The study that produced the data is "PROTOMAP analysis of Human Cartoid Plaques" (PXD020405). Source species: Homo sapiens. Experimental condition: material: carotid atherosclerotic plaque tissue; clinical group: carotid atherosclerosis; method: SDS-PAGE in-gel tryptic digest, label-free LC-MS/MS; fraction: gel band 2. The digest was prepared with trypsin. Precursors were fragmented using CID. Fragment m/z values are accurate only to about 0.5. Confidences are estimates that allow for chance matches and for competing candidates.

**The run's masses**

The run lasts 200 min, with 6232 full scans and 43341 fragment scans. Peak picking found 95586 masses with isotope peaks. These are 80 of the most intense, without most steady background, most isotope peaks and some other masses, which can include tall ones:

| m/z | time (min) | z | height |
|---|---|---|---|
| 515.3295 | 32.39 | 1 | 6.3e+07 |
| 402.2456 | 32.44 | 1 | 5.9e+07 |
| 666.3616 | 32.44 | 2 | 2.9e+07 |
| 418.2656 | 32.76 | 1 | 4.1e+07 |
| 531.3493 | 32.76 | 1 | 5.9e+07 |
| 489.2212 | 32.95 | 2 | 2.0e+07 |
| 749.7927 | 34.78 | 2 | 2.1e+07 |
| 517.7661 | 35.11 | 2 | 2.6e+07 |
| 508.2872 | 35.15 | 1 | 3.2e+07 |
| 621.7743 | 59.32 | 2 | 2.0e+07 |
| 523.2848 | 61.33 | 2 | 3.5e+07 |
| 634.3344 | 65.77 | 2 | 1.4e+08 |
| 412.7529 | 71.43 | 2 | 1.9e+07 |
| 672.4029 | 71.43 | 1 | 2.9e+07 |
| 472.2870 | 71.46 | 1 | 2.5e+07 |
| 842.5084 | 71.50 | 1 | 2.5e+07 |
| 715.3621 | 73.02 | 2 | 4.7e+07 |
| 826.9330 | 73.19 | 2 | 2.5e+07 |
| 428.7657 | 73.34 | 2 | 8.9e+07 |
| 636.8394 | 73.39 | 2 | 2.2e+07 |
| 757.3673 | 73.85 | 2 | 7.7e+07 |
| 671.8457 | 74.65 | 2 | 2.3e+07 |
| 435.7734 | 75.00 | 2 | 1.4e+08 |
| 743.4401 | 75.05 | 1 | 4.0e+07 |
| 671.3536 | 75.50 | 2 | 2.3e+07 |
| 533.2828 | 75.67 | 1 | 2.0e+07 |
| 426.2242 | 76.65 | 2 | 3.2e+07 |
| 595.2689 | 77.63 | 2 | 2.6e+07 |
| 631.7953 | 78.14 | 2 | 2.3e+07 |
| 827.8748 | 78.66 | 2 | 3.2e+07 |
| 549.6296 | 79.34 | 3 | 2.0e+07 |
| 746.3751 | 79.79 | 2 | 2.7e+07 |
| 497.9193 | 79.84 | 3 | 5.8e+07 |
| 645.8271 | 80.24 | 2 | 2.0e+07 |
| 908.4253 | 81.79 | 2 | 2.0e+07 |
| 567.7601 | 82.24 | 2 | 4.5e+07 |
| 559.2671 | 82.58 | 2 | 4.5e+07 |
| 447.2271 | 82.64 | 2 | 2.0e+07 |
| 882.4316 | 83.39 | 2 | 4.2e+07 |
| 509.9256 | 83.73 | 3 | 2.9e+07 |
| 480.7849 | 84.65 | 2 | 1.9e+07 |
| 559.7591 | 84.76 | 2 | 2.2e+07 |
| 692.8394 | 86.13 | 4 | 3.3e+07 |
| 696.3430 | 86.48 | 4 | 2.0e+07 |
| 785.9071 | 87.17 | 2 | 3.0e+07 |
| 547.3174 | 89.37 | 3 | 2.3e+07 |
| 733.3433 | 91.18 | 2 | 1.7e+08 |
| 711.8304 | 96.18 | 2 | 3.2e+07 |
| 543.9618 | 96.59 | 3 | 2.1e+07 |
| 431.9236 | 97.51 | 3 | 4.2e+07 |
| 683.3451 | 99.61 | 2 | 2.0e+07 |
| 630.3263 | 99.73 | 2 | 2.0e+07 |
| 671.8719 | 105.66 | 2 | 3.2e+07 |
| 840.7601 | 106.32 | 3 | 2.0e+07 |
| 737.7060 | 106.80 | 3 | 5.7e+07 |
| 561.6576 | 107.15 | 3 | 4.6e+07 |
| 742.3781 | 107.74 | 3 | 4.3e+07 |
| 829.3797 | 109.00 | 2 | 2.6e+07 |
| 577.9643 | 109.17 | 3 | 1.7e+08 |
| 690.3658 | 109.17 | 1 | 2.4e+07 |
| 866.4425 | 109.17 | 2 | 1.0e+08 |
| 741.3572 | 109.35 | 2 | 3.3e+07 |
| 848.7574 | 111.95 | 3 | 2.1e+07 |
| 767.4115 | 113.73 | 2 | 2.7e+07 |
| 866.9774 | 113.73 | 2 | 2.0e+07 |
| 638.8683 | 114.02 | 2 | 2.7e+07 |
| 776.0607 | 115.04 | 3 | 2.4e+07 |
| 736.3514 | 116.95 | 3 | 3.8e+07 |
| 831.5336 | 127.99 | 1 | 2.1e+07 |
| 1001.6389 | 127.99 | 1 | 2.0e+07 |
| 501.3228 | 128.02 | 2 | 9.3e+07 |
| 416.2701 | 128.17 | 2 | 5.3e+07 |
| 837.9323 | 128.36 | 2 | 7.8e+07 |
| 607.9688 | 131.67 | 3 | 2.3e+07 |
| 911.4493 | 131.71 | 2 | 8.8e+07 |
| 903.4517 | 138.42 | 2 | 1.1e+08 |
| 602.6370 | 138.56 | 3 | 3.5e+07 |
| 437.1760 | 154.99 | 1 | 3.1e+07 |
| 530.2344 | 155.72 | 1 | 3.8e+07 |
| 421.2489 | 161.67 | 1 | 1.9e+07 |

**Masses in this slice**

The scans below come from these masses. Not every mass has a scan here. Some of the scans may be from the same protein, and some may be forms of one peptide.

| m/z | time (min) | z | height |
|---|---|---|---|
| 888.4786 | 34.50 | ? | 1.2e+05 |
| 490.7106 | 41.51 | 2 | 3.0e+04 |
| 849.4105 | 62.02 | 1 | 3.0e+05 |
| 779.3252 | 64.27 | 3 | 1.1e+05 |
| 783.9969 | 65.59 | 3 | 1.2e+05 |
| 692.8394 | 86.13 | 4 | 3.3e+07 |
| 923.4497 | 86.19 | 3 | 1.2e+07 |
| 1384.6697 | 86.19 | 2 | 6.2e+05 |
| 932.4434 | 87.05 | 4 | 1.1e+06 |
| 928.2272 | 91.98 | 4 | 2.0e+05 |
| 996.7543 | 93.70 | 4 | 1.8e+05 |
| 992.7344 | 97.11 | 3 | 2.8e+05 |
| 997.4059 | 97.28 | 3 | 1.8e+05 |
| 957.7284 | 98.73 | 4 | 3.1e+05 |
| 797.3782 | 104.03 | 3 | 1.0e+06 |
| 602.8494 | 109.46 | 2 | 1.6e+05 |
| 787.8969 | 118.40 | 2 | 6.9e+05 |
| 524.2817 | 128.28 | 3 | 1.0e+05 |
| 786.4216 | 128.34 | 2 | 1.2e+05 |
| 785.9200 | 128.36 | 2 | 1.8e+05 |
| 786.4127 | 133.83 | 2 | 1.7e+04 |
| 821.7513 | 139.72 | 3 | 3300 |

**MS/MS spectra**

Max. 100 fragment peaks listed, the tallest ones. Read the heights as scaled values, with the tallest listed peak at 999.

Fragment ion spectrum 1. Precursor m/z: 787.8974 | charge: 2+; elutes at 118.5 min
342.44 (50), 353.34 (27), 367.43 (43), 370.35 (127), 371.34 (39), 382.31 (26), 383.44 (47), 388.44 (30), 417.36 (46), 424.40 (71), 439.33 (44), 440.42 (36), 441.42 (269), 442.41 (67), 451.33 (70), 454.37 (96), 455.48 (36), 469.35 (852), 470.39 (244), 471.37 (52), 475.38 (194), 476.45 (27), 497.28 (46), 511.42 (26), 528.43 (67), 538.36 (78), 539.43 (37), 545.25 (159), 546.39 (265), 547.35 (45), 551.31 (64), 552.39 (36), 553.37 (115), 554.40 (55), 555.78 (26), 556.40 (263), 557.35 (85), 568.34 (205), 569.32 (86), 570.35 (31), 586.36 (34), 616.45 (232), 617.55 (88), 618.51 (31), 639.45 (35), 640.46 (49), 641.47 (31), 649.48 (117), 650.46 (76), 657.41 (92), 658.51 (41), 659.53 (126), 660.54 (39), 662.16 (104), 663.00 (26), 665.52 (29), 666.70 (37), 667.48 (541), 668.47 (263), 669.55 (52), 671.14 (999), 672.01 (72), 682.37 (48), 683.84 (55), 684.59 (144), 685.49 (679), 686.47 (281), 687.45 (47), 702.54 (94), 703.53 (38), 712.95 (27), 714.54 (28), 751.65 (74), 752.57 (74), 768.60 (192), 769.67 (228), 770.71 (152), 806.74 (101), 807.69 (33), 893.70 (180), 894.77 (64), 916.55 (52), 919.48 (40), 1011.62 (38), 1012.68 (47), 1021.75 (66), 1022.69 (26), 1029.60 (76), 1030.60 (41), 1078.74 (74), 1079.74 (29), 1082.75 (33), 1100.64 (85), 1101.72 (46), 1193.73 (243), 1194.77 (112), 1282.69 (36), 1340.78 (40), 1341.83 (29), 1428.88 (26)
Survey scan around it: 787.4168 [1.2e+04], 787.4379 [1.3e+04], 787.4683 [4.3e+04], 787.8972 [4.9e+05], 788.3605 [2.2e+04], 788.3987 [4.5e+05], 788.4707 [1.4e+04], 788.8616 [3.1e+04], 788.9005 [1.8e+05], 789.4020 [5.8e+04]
Possible sequences:
#1 AYFN[+0.9840]GQSFIASIQK (near certain)
Protein: Laminin subunit alpha-4 (LAMA4, Q16363)
Peak identities: [(370.35, "y3-H2O"), (382.31, "b3"), (388.44, "y3"), (469.35, "a4"), (475.38, "y4"), (476.45, "y4 M+1"), (497.28, "b4"), (511.42, "y9^2+"), (528.43, "y5-H2O"), (546.39, "y5"), (547.35, "y5 M+1"), (659.53, "y6"), (660.54, "y6 M+1"), (662.16, "y12-H2O^2+"), (671.14, "y12^2+"), (682.37, "b6"), (806.74, "y7"), (807.69, "y7 M+1"), (893.70, "y8"), (894.77, "y8 M+1"), (916.55, "b8"), (1011.62, "b9-H2O"), (1021.75, "y9"), (1022.69, "y9 M+1"), (1029.60, "b9"), (1030.60, "b9 M+1"), (1078.74, "y10"), (1079.74, "y10 M+1"), (1100.64, "b10"), (1101.72, "b10 M+1"), (1193.73, "y11"), (1194.77, "y11 M+1"), (1282.69, "b12-H2O"), (1340.78, "y12"), (1341.83, "y12 M+1"), (1428.88, "b13")]

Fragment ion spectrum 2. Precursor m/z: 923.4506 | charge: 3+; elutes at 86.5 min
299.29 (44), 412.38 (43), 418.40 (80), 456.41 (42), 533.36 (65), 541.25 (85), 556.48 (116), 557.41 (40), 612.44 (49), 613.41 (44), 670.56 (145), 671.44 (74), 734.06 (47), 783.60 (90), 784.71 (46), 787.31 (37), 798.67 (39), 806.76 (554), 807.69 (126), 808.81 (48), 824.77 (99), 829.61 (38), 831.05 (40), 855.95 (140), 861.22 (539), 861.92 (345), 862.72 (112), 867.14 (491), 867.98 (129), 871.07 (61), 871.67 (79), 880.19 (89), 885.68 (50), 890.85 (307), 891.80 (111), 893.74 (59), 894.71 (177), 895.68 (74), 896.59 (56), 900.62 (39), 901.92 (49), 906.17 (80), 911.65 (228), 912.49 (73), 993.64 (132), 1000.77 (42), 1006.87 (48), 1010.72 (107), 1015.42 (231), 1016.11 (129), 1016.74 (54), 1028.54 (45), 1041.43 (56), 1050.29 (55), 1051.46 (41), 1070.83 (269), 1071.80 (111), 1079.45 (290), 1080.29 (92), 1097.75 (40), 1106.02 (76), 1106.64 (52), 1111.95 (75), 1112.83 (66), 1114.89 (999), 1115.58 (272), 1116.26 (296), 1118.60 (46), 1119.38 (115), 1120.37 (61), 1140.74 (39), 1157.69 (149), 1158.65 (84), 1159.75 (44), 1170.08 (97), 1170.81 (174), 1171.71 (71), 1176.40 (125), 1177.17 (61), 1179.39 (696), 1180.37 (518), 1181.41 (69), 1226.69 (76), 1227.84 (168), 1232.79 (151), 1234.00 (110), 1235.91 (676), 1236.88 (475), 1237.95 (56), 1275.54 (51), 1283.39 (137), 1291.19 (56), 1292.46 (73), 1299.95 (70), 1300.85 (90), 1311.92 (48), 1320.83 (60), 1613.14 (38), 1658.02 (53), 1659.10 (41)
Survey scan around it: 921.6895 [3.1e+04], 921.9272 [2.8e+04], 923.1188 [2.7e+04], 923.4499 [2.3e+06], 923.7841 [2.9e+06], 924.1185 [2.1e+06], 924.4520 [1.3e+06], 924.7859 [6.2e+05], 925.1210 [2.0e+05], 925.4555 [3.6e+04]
Possible sequences:
#1 VAQLEAQC[+57.0215]QEPC[+57.0215]KDTVQIHDITGK (near certain)
Protein: Fibrinogen gamma chain (FGG, P02679)
Peak identities: [(299.29, "b3"), (412.38, "b4"), (418.40, "y4"), (456.41, "y8^2+"), (533.36, "y5"), (541.25, "b5"), (556.48, "y10^2+"), (612.44, "b6"), (670.56, "y6"), (671.44, "y6 M+1"), (783.60, "y7"), (784.71, "y7 M+1"), (806.76, "y14^2+"), (829.61, "b14^2+"), (855.95, "b22^3+"), (867.14, "y22^3+"), (880.19, "b15^2+"), (890.85, "y23^3+"), (894.71, "y8-NH3"), (895.68, "y8-NH3 M+1"), (900.62, "b8"), (911.65, "y8"), (912.49, "y8 M+1"), (993.64, "b17^2+ or y9-NH3"), (1010.72, "y9"), (1015.42, "y17^2+"), (1028.54, "b9"), (1050.29, "b18^2+"), (1079.45, "y18^2+"), (1114.89, "y19^2+"), (1118.60, "b19^2+"), (1157.69, "b10"), (1158.65, "b10 M+1"), (1176.40, "b20^2+"), (1179.39, "y20^2+"), (1232.79, "b21^2+"), (1235.91, "y21^2+"), (1283.39, "b22^2+"), (1299.95, "y22^2+"), (1311.92, "b23^2+"), (1658.02, "b14"), (1659.10, "b14 M+1")]

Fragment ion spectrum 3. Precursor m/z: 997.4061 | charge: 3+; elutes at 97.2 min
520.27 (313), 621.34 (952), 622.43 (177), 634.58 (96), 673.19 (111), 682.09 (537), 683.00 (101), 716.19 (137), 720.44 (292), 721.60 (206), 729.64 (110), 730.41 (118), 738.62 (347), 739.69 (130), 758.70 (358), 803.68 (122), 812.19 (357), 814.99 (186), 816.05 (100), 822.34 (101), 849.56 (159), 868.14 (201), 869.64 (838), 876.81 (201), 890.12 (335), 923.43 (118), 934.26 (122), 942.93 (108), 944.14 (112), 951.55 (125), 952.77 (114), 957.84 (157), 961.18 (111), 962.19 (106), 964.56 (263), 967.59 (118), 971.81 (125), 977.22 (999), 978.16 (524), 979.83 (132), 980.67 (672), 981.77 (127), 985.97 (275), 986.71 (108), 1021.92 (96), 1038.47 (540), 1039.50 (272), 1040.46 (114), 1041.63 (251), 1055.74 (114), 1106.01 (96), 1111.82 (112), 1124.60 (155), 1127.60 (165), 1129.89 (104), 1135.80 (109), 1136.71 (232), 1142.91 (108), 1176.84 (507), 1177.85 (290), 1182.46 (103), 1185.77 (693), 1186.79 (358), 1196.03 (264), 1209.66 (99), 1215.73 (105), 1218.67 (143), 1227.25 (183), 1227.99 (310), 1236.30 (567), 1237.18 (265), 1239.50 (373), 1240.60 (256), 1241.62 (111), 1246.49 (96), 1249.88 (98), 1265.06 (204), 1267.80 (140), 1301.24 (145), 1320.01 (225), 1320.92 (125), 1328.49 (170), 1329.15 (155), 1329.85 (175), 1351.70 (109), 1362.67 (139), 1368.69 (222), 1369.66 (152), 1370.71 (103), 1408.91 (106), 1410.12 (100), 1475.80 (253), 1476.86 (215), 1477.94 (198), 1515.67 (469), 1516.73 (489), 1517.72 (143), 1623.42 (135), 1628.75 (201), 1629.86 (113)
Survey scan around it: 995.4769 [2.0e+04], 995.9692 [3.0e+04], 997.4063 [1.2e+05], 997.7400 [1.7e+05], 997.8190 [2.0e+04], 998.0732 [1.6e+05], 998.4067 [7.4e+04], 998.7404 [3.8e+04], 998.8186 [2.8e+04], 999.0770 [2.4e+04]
Possible sequences: not identified

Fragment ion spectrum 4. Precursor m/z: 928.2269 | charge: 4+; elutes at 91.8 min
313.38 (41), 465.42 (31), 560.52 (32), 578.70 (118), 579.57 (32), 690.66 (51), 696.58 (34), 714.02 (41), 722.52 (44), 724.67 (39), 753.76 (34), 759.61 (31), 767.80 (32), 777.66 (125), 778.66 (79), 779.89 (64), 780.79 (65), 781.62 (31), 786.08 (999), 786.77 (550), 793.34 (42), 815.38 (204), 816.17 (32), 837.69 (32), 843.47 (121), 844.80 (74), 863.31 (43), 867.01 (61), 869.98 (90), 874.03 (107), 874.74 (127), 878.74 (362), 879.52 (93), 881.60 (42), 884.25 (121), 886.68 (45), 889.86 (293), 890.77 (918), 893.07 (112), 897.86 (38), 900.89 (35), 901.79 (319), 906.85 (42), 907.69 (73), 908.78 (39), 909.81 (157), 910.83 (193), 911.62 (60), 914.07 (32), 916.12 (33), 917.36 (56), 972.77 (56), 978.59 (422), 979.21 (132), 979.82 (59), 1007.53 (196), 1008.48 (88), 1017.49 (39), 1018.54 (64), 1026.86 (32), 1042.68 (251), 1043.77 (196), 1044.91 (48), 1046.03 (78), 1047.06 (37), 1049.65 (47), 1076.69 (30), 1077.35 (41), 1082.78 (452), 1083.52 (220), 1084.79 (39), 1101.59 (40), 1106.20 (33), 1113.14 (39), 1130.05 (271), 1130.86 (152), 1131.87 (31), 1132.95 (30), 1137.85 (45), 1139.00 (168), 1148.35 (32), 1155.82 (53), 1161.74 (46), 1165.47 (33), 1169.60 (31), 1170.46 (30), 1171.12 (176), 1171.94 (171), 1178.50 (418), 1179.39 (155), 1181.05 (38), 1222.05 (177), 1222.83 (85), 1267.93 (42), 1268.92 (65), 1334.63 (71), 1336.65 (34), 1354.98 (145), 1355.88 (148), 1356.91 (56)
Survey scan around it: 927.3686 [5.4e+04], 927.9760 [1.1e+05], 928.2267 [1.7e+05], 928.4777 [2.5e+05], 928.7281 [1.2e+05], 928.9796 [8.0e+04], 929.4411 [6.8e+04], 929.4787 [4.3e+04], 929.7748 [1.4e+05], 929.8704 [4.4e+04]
Possible sequences:
#1 AQPPAPQSPPAPQSPPAGTLSGLSQ[+0.9840]THPSQQHVGLSR (long shot)
#2 AQPPAPQSPPAPQSPPAGTLSGLSQTHPSQ[+0.9840]QHVGLSR (long shot)
#3 AQPPAPQSPPAPQSPPAGTLSGLSQTHPSQQ[+0.9840]HVGLSR (long shot)
The site of the modification is ambiguous.
Protein: Latent-transforming growth factor beta-binding protein 2 (LTBP2, Q14767)
Peak identities for the first candidate: [(786.08, "y23^3+"), (815.38, "y24^3+"), (889.86, "b19^2+"), (978.59, "y29^3+"), (1007.53, "y30^3+"), (1017.49, "y19^2+"), (1042.68, "b11"), (1043.77, "b11 M+1"), (1046.03, "y20^2+"), (1082.78, "y32^3+"), (1130.05, "y22^2+"), (1171.12, "y35^3+"), (1178.50, "y23^2+"), (1222.05, "y24^2+"), (1334.63, "y26^2+"), (1336.65, "b14-H2O")]

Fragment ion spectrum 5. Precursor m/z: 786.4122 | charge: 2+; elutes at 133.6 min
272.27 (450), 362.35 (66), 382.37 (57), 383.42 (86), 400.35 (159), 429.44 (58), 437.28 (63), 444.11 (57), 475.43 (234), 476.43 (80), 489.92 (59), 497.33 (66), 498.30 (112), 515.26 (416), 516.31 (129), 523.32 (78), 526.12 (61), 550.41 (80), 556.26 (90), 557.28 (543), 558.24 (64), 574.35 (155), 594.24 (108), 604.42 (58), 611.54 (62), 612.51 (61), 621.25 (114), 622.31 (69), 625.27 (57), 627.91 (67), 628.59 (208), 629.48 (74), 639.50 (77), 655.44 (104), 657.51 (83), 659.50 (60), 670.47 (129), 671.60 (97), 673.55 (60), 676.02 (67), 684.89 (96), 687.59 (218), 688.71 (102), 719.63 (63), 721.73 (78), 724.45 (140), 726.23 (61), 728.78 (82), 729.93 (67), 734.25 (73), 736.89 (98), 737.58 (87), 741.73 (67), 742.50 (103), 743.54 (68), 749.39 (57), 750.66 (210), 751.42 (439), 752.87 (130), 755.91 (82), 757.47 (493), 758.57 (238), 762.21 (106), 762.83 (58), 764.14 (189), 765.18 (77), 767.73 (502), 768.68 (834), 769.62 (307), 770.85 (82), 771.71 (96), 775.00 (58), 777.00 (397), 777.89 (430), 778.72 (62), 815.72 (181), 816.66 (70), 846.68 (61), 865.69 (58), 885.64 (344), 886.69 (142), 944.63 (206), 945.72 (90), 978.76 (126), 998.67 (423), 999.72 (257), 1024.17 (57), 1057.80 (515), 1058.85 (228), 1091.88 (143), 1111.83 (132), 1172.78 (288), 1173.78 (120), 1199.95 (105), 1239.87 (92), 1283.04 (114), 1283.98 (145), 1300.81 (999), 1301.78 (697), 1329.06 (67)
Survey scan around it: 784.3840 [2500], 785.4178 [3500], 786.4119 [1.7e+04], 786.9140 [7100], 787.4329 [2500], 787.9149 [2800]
Possible sequences:
#1 GFQQLLQELN[+0.9840]QPR (near certain)
Protein: Plasma serine protease inhibitor (SERPINA5, P05154)
Peak identities: [(272.27, "y2"), (382.37, "y3-H2O"), (383.42, "y3-NH3"), (400.35, "y3"), (497.33, "y4-H2O"), (498.30, "y4-NH3"), (515.26, "y4"), (516.31, "y4 M+1"), (557.28, "b5-NH3"), (558.24, "b5-NH3 M+1"), (574.35, "b5"), (628.59, "y5"), (629.48, "y5 M+1"), (659.50, "a6"), (670.47, "b6-NH3"), (687.59, "b6"), (688.71, "b6 M+1"), (757.47, "y6"), (758.57, "y6 M+1"), (777.89, "precursor-H2O^2+"), (815.72, "b7"), (816.66, "b7 M+1"), (885.64, "y7"), (886.69, "y7 M+1"), (944.63, "b8"), (945.72, "b8 M+1"), (998.67, "y8"), (999.72, "y8 M+1"), (1057.80, "b9"), (1058.85, "b9 M+1"), (1111.83, "y9"), (1172.78, "b10"), (1173.78, "b10 M+1"), (1239.87, "y10"), (1300.81, "b11"), (1301.78, "b11 M+1")]

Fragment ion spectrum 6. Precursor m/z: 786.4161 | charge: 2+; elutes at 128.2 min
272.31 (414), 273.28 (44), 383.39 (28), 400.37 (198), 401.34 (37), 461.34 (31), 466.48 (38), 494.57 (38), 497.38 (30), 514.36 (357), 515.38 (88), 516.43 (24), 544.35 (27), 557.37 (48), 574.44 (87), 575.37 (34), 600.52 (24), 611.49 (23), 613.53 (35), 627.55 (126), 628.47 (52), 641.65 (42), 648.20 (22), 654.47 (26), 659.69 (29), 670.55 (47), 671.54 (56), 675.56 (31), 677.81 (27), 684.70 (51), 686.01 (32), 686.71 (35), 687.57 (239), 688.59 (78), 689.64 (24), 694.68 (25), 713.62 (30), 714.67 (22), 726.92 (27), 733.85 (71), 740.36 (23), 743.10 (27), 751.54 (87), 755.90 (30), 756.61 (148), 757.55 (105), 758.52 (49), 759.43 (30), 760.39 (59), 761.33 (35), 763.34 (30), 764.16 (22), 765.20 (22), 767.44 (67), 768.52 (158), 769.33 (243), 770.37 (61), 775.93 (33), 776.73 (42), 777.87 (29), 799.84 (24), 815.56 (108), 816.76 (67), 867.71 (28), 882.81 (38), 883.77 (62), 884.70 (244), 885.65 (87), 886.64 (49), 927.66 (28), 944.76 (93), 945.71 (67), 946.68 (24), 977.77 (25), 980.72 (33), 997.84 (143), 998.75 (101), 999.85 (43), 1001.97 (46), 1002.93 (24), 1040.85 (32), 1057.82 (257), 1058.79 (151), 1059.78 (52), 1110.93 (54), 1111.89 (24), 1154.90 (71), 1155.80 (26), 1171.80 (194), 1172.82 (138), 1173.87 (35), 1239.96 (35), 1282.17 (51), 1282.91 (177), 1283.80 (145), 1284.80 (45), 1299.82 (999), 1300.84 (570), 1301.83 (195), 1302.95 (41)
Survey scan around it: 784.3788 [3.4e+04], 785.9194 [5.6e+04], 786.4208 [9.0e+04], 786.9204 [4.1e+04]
The same precursor as scan 5, but 5 min earlier. A modification may sit on another residue here, which would move the fragments between the two sites. Recurring here: scan 5's b10, y2 and y3.
Possible sequences:
#1 GFQQ[+0.9840]LLQELNQPR (toss-up)
#2 GFQ[+0.9840]QLLQELNQPR (long shot)
#3 GFQQLLQELN[+0.9840]QPR (long shot)
The site of the modification is ambiguous.
Protein: Plasma serine protease inhibitor (SERPINA5, P05154)
Peak identities for the first candidate: [(272.31, "y2"), (383.39, "y3-NH3"), (400.37, "y3"), (401.34, "y3 M+1"), (514.36, "y4"), (515.38, "y4 M+1"), (557.37, "b5-H2O"), (627.55, "y5"), (628.47, "y5 M+1"), (670.55, "b6-H2O"), (671.54, "b6-NH3"), (688.59, "b6"), (689.64, "b6 M+1"), (756.61, "y6"), (884.70, "y7"), (885.65, "y7 M+1"), (927.66, "b8-H2O"), (980.72, "y8-NH3"), (997.84, "y8"), (998.75, "y8 M+1"), (1172.82, "b10"), (1173.87, "b10 M+1"), (1282.91, "b11-H2O")]

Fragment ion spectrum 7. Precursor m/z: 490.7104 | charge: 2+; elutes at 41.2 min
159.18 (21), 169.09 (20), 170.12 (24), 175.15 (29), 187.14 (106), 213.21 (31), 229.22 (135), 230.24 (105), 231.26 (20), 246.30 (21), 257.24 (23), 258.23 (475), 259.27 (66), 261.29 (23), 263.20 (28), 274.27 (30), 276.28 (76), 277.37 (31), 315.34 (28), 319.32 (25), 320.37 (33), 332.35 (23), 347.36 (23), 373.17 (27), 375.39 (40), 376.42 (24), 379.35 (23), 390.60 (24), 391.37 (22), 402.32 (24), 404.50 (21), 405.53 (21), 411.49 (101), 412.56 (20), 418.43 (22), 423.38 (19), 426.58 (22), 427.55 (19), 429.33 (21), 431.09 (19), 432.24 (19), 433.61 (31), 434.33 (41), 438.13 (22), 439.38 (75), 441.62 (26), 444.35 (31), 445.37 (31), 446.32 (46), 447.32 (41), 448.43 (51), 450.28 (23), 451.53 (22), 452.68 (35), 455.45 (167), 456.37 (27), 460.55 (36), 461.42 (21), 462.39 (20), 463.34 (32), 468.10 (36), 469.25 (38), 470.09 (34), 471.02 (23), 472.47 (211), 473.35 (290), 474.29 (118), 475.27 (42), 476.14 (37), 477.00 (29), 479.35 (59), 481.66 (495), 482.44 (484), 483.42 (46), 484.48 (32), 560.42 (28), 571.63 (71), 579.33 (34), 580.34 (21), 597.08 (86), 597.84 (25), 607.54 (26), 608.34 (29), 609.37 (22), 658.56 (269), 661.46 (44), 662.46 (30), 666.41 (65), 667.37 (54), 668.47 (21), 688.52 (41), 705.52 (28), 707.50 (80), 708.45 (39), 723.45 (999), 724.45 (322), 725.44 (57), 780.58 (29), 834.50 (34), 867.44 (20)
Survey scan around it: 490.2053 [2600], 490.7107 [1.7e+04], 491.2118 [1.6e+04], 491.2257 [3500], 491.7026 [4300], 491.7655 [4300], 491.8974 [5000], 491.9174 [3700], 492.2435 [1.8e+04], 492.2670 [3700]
Possible sequences:
#1 AWGSEC[+57.0215]E[+14.0157]K (likely)
#2 AWGSE[+14.0157]C[+57.0215]EK (long shot)
The site of the modification is ambiguous.
Protein: Latent-transforming growth factor beta-binding protein 2 (LTBP2, Q14767)
Peak identities for the first candidate: [(159.18, "W immonium"), (258.23, "b2"), (315.34, "b3"), (402.32, "b4"), (450.28, "y3"), (455.45, "y7^2+"), (481.66, "precursor-H2O^2+"), (579.33, "y4"), (666.41, "y5"), (723.45, "y6"), (724.45, "y6 M+1"), (834.50, "b7")]

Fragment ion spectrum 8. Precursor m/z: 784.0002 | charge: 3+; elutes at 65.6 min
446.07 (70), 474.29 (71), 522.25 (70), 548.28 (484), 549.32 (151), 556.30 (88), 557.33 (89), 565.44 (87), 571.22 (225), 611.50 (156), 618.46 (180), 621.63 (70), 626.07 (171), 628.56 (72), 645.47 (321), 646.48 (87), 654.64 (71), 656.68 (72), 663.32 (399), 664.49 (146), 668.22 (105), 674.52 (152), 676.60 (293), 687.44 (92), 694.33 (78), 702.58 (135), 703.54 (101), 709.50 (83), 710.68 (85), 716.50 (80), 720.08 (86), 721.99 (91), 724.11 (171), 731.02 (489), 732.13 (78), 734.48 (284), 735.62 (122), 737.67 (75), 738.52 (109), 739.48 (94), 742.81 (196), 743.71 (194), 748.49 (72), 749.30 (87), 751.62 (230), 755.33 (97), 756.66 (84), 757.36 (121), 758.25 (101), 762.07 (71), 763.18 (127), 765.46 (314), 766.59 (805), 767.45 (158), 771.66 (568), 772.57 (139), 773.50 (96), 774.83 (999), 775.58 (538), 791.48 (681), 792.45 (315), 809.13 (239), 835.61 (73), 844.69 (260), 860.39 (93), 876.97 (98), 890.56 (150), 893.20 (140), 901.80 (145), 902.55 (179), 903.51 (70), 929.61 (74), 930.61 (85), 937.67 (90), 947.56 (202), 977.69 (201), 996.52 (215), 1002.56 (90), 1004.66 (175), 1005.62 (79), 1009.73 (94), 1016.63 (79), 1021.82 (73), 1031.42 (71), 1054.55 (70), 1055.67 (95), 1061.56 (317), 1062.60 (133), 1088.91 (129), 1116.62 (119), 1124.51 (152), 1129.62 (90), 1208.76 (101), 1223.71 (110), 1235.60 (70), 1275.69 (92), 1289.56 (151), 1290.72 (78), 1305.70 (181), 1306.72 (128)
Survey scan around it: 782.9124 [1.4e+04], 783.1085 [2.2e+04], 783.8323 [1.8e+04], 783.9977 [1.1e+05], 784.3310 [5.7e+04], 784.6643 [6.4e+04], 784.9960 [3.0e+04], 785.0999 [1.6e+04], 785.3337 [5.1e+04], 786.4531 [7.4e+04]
Possible sequences:
#1 GREPASC[+57.0215]EDLC[+71.0371]GGGVGADGGGSDR (very likely)
Protein: Myosin light chain kinase, smooth muscle (MYLK, Q15746)
Peak identities: [(446.07, "y10^2+"), (548.28, "y6"), (549.32, "y6 M+1"), (618.46, "y14^2+"), (645.47, "b11^2+"), (663.32, "y7"), (664.49, "y7 M+1"), (702.58, "b13^2+"), (716.50, "y8-H2O"), (731.02, "b14^2+"), (734.48, "y8"), (735.62, "y8 M+1"), (765.46, "y23^3+"), (771.66, "b15-H2O^2+"), (791.48, "y9"), (792.45, "y9 M+1"), (809.13, "b16^2+"), (835.61, "b17-H2O^2+"), (844.69, "b17^2+"), (876.97, "y18^2+"), (890.56, "y10"), (929.61, "y11-H2O"), (947.56, "y11"), (1002.56, "b9"), (1004.66, "y21^2+ or y12"), (1061.56, "y13"), (1062.60, "y13 M+1"), (1235.60, "y14"), (1289.56, "b11"), (1290.72, "b11 M+1")]

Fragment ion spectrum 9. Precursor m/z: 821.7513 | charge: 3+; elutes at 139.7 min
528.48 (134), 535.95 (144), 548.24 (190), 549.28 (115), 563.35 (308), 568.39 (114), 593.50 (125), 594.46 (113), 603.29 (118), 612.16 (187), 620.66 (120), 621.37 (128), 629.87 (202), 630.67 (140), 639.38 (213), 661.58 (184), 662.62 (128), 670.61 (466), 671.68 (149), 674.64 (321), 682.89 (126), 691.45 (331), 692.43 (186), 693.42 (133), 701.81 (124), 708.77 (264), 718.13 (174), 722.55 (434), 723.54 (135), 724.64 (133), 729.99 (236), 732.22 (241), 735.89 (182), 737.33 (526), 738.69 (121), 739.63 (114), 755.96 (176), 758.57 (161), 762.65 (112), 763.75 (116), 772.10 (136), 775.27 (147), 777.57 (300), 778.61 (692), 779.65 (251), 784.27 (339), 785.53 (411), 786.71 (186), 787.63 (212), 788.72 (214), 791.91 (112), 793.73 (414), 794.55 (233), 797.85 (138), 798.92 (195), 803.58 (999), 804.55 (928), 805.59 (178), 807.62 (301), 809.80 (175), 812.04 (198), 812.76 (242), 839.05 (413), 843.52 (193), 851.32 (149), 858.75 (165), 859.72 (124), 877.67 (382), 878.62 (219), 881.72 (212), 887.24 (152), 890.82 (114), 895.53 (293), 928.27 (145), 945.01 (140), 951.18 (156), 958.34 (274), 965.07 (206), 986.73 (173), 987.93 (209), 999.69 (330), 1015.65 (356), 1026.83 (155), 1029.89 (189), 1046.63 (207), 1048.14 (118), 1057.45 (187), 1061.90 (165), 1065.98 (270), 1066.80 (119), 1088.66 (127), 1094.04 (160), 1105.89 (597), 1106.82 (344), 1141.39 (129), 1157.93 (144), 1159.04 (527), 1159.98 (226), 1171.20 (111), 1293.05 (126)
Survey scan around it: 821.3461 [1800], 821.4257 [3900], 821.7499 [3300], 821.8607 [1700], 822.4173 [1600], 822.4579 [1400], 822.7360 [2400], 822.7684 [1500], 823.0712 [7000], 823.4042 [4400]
Possible sequences:
#1 SEEIKDTILQ[+0.9840]TVDLVSQETGEK (toss-up)
Protein: STE20-like serine/threonine-protein kinase (SLK, Q9H2G2), if the peptide is right
Peak identities: [(563.35, "y5"), (603.29, "y11^2+"), (691.45, "y6"), (692.43, "y6 M+1"), (718.13, "y13^2+"), (778.61, "y7"), (779.65, "y7 M+1"), (803.58, "b7"), (877.67, "y8"), (878.62, "y8 M+1"), (881.72, "y16^2+"), (887.24, "b16^2+"), (951.18, "b17^2+"), (1015.65, "b18^2+"), (1029.89, "b9"), (1105.89, "y10"), (1106.82, "y10 M+1"), (1159.04, "b21^2+ or b10")]

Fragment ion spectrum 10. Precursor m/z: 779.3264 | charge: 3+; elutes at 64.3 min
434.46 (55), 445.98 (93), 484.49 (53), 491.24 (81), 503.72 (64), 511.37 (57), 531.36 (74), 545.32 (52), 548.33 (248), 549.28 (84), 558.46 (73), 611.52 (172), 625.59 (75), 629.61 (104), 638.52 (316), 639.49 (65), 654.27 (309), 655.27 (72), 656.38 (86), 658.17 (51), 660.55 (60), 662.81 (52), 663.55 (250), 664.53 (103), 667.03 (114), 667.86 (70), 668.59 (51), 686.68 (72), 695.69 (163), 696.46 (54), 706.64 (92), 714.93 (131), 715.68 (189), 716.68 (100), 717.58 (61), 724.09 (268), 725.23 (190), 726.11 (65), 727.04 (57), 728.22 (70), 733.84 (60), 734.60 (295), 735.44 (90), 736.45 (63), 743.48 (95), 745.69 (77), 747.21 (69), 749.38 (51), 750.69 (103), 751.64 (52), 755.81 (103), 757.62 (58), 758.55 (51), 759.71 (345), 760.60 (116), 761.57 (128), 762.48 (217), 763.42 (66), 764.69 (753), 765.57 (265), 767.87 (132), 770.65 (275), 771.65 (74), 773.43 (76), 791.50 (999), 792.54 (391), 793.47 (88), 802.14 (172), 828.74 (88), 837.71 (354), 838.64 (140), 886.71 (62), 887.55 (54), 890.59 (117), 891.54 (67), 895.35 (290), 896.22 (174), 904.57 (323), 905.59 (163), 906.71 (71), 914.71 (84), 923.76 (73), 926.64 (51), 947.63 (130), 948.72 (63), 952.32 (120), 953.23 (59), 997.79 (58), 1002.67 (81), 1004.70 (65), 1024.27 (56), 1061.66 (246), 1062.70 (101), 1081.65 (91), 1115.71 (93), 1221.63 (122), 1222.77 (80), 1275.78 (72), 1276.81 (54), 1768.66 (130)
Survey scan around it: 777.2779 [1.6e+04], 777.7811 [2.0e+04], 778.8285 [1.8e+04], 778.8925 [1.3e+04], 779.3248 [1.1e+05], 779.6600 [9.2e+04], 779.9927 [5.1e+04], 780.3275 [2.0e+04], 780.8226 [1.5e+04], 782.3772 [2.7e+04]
Relative to scan 8, the neutral mass is about 14.02 Da lighter. Shared peaks include scan 8's y6, y7, y8, y9, y10, y10^2+, y11 and y13. Shifted by that mass, divided by the ion's charge: scan 8's b11 to 1275.78, b11^2+ to 638.52, b13^2+ to 695.69, b14^2+ to 724.09, b16^2+ to 802.14.
Possible sequences:
#1 GREPASC[+57.0215]EDLC[+57.0215]GGGVGADGGGSDR (near certain)
Protein: Myosin light chain kinase, smooth muscle (MYLK, Q15746)
Peak identities: [(434.46, "y4"), (445.98, "y10^2+"), (491.24, "y5"), (511.37, "b5"), (548.33, "y6"), (549.28, "y6 M+1"), (558.46, "b10^2+"), (611.52, "y14^2+"), (638.52, "b11^2+"), (663.55, "y7"), (664.53, "y7 M+1"), (667.03, "b12^2+"), (695.69, "b13^2+"), (714.93, "b14-H2O^2+"), (724.09, "b14^2+"), (734.60, "y8"), (735.44, "y8 M+1"), (764.69, "b15-H2O^2+"), (791.50, "y9"), (792.54, "y9 M+1"), (802.14, "b16^2+"), (828.74, "b17-H2O^2+"), (837.71, "b17^2+"), (890.59, "y10"), (891.54, "y10 M+1"), (895.35, "b18^2+"), (904.57, "y19-H2O^2+"), (914.71, "b19-H2O^2+"), (923.76, "b19^2+"), (947.63, "y11"), (948.72, "y11 M+1"), (952.32, "b20^2+"), (997.79, "y21^2+"), (1002.67, "b9"), (1004.70, "y12"), (1024.27, "b22^2+"), (1061.66, "y13"), (1062.70, "y13 M+1"), (1081.65, "b23^2+"), (1115.71, "b10"), (1221.63, "y14"), (1222.77, "y14 M+1"), (1275.78, "b11"), (1276.81, "b11 M+1")]

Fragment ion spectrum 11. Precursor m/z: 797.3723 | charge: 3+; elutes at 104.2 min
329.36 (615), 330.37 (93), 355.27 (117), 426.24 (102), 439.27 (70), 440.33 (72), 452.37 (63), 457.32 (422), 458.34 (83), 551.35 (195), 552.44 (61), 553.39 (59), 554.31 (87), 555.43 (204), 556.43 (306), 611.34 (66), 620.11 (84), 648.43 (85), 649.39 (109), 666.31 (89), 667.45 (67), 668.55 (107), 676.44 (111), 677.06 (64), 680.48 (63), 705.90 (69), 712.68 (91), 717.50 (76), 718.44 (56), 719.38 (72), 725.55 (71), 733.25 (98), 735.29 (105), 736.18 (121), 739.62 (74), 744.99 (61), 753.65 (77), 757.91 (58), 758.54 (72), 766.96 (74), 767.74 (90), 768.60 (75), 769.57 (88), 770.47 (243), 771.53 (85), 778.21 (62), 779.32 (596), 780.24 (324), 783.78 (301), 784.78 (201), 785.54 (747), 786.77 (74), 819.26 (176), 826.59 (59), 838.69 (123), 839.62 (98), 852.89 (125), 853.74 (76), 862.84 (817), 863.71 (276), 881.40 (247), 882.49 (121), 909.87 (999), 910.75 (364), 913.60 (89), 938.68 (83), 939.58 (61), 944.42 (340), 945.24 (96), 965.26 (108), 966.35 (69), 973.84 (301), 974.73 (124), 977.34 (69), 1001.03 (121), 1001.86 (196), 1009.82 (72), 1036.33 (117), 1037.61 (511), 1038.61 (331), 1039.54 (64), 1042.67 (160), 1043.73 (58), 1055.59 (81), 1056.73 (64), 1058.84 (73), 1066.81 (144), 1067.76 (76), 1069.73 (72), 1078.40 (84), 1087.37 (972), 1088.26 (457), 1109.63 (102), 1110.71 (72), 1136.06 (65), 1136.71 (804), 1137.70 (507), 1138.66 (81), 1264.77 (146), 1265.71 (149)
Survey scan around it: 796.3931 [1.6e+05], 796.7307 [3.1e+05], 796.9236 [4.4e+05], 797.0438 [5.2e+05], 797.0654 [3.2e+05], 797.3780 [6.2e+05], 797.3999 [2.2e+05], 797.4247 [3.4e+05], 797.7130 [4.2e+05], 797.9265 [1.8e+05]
Possible sequences: none found

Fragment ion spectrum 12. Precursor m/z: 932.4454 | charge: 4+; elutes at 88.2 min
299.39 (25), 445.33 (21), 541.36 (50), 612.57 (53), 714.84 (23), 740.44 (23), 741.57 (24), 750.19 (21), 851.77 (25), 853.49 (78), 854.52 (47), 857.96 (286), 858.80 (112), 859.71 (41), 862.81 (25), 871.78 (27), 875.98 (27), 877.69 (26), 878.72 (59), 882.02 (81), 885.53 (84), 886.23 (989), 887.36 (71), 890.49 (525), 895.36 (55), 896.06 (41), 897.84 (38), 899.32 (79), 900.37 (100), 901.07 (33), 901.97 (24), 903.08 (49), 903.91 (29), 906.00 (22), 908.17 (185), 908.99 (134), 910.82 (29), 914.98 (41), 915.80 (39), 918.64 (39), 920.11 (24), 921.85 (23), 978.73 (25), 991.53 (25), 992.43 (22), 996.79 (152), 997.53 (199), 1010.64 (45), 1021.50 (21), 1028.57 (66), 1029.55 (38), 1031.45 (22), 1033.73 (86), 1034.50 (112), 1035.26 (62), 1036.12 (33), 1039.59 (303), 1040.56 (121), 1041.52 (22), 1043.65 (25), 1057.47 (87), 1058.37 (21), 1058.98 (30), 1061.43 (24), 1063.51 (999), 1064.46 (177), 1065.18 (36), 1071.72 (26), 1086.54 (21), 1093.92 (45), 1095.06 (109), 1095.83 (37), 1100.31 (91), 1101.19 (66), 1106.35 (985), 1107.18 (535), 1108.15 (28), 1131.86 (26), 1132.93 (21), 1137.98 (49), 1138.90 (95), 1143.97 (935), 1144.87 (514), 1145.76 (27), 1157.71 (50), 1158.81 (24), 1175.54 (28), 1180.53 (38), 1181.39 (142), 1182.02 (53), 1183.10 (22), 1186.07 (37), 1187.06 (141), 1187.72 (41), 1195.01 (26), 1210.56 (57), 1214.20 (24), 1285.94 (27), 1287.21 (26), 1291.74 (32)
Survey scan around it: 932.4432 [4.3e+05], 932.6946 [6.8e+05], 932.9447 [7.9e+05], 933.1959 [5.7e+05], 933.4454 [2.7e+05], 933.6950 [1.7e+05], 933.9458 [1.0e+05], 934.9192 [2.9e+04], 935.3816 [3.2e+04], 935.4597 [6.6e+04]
Possible sequences: unassigned

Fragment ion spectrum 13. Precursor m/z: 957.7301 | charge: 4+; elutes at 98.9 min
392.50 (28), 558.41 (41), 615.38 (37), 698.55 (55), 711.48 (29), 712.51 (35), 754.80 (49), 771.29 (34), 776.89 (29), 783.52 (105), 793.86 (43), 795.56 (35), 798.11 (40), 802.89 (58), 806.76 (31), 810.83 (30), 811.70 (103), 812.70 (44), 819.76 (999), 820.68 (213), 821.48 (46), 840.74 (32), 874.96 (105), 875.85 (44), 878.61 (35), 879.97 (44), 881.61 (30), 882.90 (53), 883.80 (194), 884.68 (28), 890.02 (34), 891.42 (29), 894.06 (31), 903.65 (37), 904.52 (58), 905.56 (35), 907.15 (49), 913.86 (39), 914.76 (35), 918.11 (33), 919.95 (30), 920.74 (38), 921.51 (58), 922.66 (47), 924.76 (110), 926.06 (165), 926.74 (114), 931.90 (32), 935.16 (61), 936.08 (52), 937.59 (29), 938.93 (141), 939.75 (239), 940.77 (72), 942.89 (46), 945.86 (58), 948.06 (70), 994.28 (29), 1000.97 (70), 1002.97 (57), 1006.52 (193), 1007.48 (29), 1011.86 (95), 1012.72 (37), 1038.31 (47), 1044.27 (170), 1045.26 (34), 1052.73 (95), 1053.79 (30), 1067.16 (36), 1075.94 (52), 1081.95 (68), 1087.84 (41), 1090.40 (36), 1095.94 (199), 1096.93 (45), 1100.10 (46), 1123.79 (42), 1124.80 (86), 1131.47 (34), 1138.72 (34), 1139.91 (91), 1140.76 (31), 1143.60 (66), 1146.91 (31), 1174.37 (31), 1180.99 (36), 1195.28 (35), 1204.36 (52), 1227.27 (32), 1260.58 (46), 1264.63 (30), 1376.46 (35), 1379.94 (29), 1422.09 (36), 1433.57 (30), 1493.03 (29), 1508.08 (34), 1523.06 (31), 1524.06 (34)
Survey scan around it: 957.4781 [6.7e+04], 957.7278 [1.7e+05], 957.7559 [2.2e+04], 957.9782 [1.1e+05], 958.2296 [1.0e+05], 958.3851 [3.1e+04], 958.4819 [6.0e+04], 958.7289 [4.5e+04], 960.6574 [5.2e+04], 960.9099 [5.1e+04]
Possible sequences:
#1 AQQEQLLLQKQLQQQQQQPPSQ[+0.9840]LC[+57.0215]TAPASSHER (toss-up)
#2 AQQEQLLLQKQLQQQQQQ[+0.9840]PPSQLC[+57.0215]TAPASSHER (long shot)
#3 AQQEQLLLQKQLQQQQQ[+0.9840]QPPSQLC[+57.0215]TAPASSHER (long shot)
The site of the modification is ambiguous.
Protein: PALM2-AKAP2 fusion protein (PALM2AKAP2, Q9Y2D5)
Peak identities for the first candidate: [(615.38, "y5"), (698.55, "b6"), (783.52, "y7"), (811.70, "b7"), (812.70, "b7 M+1"), (819.76, "y15^2+"), (883.80, "y23^3+ or y16^2+"), (924.76, "b8"), (1011.86, "y18^2+"), (1052.73, "b9"), (1053.79, "b9 M+1"), (1095.94, "b18^2+"), (1124.80, "y29^3+"), (1139.91, "y20^2+"), (1422.09, "b12")]

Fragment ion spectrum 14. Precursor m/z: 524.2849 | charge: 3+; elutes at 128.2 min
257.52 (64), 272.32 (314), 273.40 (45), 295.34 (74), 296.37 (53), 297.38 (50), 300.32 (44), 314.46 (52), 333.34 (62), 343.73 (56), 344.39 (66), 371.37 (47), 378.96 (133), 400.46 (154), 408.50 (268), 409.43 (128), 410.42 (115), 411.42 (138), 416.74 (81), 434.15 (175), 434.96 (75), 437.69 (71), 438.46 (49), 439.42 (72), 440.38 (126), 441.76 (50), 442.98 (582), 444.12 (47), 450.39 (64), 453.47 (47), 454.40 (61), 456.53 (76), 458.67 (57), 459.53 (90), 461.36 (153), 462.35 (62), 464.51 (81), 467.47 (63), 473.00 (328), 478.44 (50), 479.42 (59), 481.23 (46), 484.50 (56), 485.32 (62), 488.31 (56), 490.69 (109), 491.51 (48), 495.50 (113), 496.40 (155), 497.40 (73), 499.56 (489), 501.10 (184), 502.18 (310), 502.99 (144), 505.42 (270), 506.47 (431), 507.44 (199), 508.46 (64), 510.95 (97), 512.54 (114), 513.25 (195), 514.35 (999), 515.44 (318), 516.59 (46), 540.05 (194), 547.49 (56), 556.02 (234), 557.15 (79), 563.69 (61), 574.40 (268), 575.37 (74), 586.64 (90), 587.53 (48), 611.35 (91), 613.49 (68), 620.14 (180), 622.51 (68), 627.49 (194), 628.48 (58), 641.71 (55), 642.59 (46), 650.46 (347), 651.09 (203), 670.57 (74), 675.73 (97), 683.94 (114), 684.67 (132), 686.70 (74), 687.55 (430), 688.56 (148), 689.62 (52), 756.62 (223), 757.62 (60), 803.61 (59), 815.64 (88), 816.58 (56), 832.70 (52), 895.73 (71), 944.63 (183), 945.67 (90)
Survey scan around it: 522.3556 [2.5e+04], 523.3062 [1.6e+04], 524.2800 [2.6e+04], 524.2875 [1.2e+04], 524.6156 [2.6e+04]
Compared with scan 5, the neutral mass is about 0.98 Da lighter. Recurring here: that scan's b5, b6, b7, b8, y2 and y3.
Possible sequences:
#1 GFQQLLQELNQPR (near certain)
Protein: Plasma serine protease inhibitor (SERPINA5, P05154)
Peak identities: [(272.32, "y2"), (333.34, "b3"), (378.96, "y6^2+"), (400.46, "y3"), (408.50, "b7^2+"), (442.98, "y7^2+"), (461.36, "b4"), (462.35, "b4 M+1"), (473.00, "b8^2+"), (496.40, "y4-H2O"), (499.56, "y8^2+"), (514.35, "y4"), (515.44, "y4 M+1"), (556.02, "y9^2+"), (574.40, "b5"), (575.37, "b5 M+1"), (586.64, "b10^2+"), (620.14, "y10^2+"), (627.49, "y5"), (628.48, "y5 M+1"), (650.46, "b11^2+"), (683.94, "y11^2+"), (687.55, "b6"), (688.56, "b6 M+1"), (756.62, "y6"), (815.64, "b7"), (816.58, "b7 M+1"), (944.63, "b8"), (945.67, "b8 M+1")]

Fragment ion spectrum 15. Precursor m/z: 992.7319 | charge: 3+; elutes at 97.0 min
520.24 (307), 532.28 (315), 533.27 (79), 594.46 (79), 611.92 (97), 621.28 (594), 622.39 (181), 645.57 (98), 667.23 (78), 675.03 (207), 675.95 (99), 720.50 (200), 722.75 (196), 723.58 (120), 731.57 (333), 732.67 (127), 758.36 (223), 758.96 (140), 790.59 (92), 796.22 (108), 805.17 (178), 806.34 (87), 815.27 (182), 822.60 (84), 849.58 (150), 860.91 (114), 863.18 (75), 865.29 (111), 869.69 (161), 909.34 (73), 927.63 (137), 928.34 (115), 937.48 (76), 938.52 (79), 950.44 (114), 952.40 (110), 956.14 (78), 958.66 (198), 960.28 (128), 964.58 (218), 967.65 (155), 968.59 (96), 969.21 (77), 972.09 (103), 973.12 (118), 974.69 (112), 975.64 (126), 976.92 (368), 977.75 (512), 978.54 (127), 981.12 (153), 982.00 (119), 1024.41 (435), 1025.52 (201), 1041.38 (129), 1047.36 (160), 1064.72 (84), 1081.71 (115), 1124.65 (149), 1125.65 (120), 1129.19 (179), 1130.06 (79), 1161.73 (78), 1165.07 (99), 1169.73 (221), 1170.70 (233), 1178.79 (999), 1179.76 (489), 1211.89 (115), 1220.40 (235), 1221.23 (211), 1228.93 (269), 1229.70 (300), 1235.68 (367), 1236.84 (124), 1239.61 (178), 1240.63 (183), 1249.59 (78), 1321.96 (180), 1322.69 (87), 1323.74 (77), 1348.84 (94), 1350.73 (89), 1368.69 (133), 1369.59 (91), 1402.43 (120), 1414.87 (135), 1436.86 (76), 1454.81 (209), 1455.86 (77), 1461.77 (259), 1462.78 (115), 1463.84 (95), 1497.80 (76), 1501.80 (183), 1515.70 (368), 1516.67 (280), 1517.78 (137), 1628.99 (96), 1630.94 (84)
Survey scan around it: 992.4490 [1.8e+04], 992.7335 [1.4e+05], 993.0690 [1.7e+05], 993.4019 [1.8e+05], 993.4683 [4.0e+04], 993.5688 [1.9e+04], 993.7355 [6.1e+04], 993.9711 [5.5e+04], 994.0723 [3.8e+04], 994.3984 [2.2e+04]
Possible sequences:
#1 KC[+57.0215]DC[+57.0215]SGNSDPNLIFEDC[+57.0215]DEVTGQC[+57.0215]R (near certain)
Protein: Laminin subunit alpha-4 (LAMA4, Q16363)
Peak identities: [(520.24, "y4"), (621.28, "y5"), (622.39, "y5 M+1"), (675.03, "b12^2+"), (720.50, "y6"), (731.57, "b13^2+"), (758.36, "y12^2+"), (805.17, "b14^2+"), (815.27, "y13^2+"), (822.60, "b7"), (849.58, "y7"), (869.69, "b15^2+"), (909.34, "b8"), (964.58, "y8"), (976.92, "y16^2+"), (1024.41, "b9"), (1025.52, "b9 M+1"), (1064.72, "b18^2+"), (1124.65, "y9"), (1125.65, "y9 M+1"), (1129.19, "b19^2+"), (1178.79, "b20^2+"), (1235.68, "b11"), (1236.84, "b11 M+1"), (1239.61, "y10"), (1321.96, "b23^2+"), (1348.84, "b12"), (1368.69, "y11"), (1369.59, "y11 M+1"), (1461.77, "b13"), (1462.78, "b13 M+1"), (1497.80, "y12-H2O"), (1515.70, "y12"), (1516.67, "y12 M+1")]

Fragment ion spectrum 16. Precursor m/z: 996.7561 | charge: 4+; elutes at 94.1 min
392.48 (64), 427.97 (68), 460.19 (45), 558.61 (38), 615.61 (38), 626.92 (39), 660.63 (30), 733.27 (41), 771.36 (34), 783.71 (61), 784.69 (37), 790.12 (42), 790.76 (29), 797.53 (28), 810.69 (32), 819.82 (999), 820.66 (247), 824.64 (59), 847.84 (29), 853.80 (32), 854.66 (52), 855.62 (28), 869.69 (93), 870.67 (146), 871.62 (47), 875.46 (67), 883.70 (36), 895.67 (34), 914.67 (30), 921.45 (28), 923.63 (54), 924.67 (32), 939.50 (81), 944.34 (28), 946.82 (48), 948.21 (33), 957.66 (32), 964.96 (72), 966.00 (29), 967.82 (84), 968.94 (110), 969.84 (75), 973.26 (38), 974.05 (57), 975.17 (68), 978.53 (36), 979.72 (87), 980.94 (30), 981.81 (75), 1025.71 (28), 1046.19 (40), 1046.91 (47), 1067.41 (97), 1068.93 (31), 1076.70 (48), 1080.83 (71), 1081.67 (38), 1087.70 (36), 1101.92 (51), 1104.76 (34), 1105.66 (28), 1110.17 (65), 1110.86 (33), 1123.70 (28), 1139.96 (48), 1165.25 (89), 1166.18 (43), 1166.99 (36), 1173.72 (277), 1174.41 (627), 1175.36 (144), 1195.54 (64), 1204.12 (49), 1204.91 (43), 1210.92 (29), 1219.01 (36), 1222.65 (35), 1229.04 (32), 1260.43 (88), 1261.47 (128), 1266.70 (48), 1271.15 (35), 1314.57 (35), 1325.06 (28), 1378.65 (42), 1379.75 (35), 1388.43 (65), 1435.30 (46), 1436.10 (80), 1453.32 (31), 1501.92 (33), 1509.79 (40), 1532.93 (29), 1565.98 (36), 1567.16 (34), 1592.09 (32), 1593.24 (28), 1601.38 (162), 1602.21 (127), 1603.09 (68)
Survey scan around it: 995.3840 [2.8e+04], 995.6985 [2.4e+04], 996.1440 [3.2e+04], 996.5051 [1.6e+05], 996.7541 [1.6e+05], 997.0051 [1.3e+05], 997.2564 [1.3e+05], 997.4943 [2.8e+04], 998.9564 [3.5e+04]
Possible sequences:
#1 RAQ[+0.9840]QEQLLLQKQLQQQQQQPPSQLC[+57.0215]TAPASSHER (long shot)
#2 RAQQ[+0.9840]EQLLLQKQLQQQQQQPPSQLC[+57.0215]TAPASSHER (long shot)
#3 RAQQEQ[+0.9840]LLLQKQLQQQQQQPPSQLC[+57.0215]TAPASSHER (long shot)
#4 RAQQEQLLLQKQLQQQ[+0.9840]QQQPPSQLC[+57.0215]TAPASSHER (long shot)
The site of the modification is ambiguous.
Protein: PALM2-AKAP2 fusion protein (PALM2AKAP2, Q9Y2D5), if the peptide is right
Peak identities for the first candidate: [(819.82, "y15^2+"), (1165.25, "b19-H2O^2+"), (1174.41, "b19^2+"), (1260.43, "y22^2+"), (1601.38, "b27^2+")]

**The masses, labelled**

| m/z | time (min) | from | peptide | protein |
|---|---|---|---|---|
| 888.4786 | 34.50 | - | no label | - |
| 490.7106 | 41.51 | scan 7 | AWGSEC[+57.0215]E[+14.0157]K (site uncertain) | LTBP2 |
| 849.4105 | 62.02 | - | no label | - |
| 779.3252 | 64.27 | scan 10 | GREPASC[+57.0215]EDLC[+57.0215]GGGVGADGGGSDR | MYLK |
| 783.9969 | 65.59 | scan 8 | GREPASC[+57.0215]EDLC[+71.0371]GGGVGADGGGSDR | MYLK |
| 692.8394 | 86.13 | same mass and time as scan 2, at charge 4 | VAQLEAQC[+57.0215]QEPC[+57.0215]KDTVQIHDITGK | FGG |
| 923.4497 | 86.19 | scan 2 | VAQLEAQC[+57.0215]QEPC[+57.0215]KDTVQIHDITGK | FGG |
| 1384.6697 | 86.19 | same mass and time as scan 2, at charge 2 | VAQLEAQC[+57.0215]QEPC[+57.0215]KDTVQIHDITGK | FGG |
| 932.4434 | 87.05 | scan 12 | no label | - |
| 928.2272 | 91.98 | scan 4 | AQPPAPQSPPAPQSPPAGTLSGLSQ[+0.9840]THPSQQHVGLSR (site uncertain) | LTBP2 |
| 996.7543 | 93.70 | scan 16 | RAQ[+0.9840]QEQLLLQKQLQQQQQQPPSQLC[+57.0215]TAPASSHER (only a guess) | PALM2AKAP2, if the peptide is right |
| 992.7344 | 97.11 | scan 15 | KC[+57.0215]DC[+57.0215]SGNSDPNLIFEDC[+57.0215]DEVTGQC[+57.0215]R | LAMA4 |
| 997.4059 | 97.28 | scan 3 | no label | - |
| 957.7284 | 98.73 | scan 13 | AQQEQLLLQKQLQQQQQQPPSQ[+0.9840]LC[+57.0215]TAPASSHER (site uncertain) | PALM2AKAP2 |
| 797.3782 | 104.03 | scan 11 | no label | - |
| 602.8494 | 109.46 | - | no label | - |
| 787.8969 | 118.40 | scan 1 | AYFN[+0.9840]GQSFIASIQK | LAMA4 |
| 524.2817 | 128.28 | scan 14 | GFQQLLQELNQPR | SERPINA5 |
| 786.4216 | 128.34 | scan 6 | GFQQ[+0.9840]LLQELNQPR (site uncertain) | SERPINA5 |
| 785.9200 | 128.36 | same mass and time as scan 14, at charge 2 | GFQQLLQELNQPR | SERPINA5 |
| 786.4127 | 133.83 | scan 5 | GFQQLLQELN[+0.9840]QPR | SERPINA5 |
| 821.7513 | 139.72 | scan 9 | SEEIKDTILQ[+0.9840]TVDLVSQETGEK (uncertain) | SLK, if the peptide is right |

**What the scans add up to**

- Scans 1 and 15: 2 peptides of Laminin subunit alpha-4 (LAMA4, Q16363). These scans cover residues 186-210 and 1237-1250 of its 1823 residues.
- Scans 4 and 7: 2 peptides of Latent-transforming growth factor beta-binding protein 2 (LTBP2, Q14767). These scans cover residues 260-296 and 704-711 of its 1821 residues.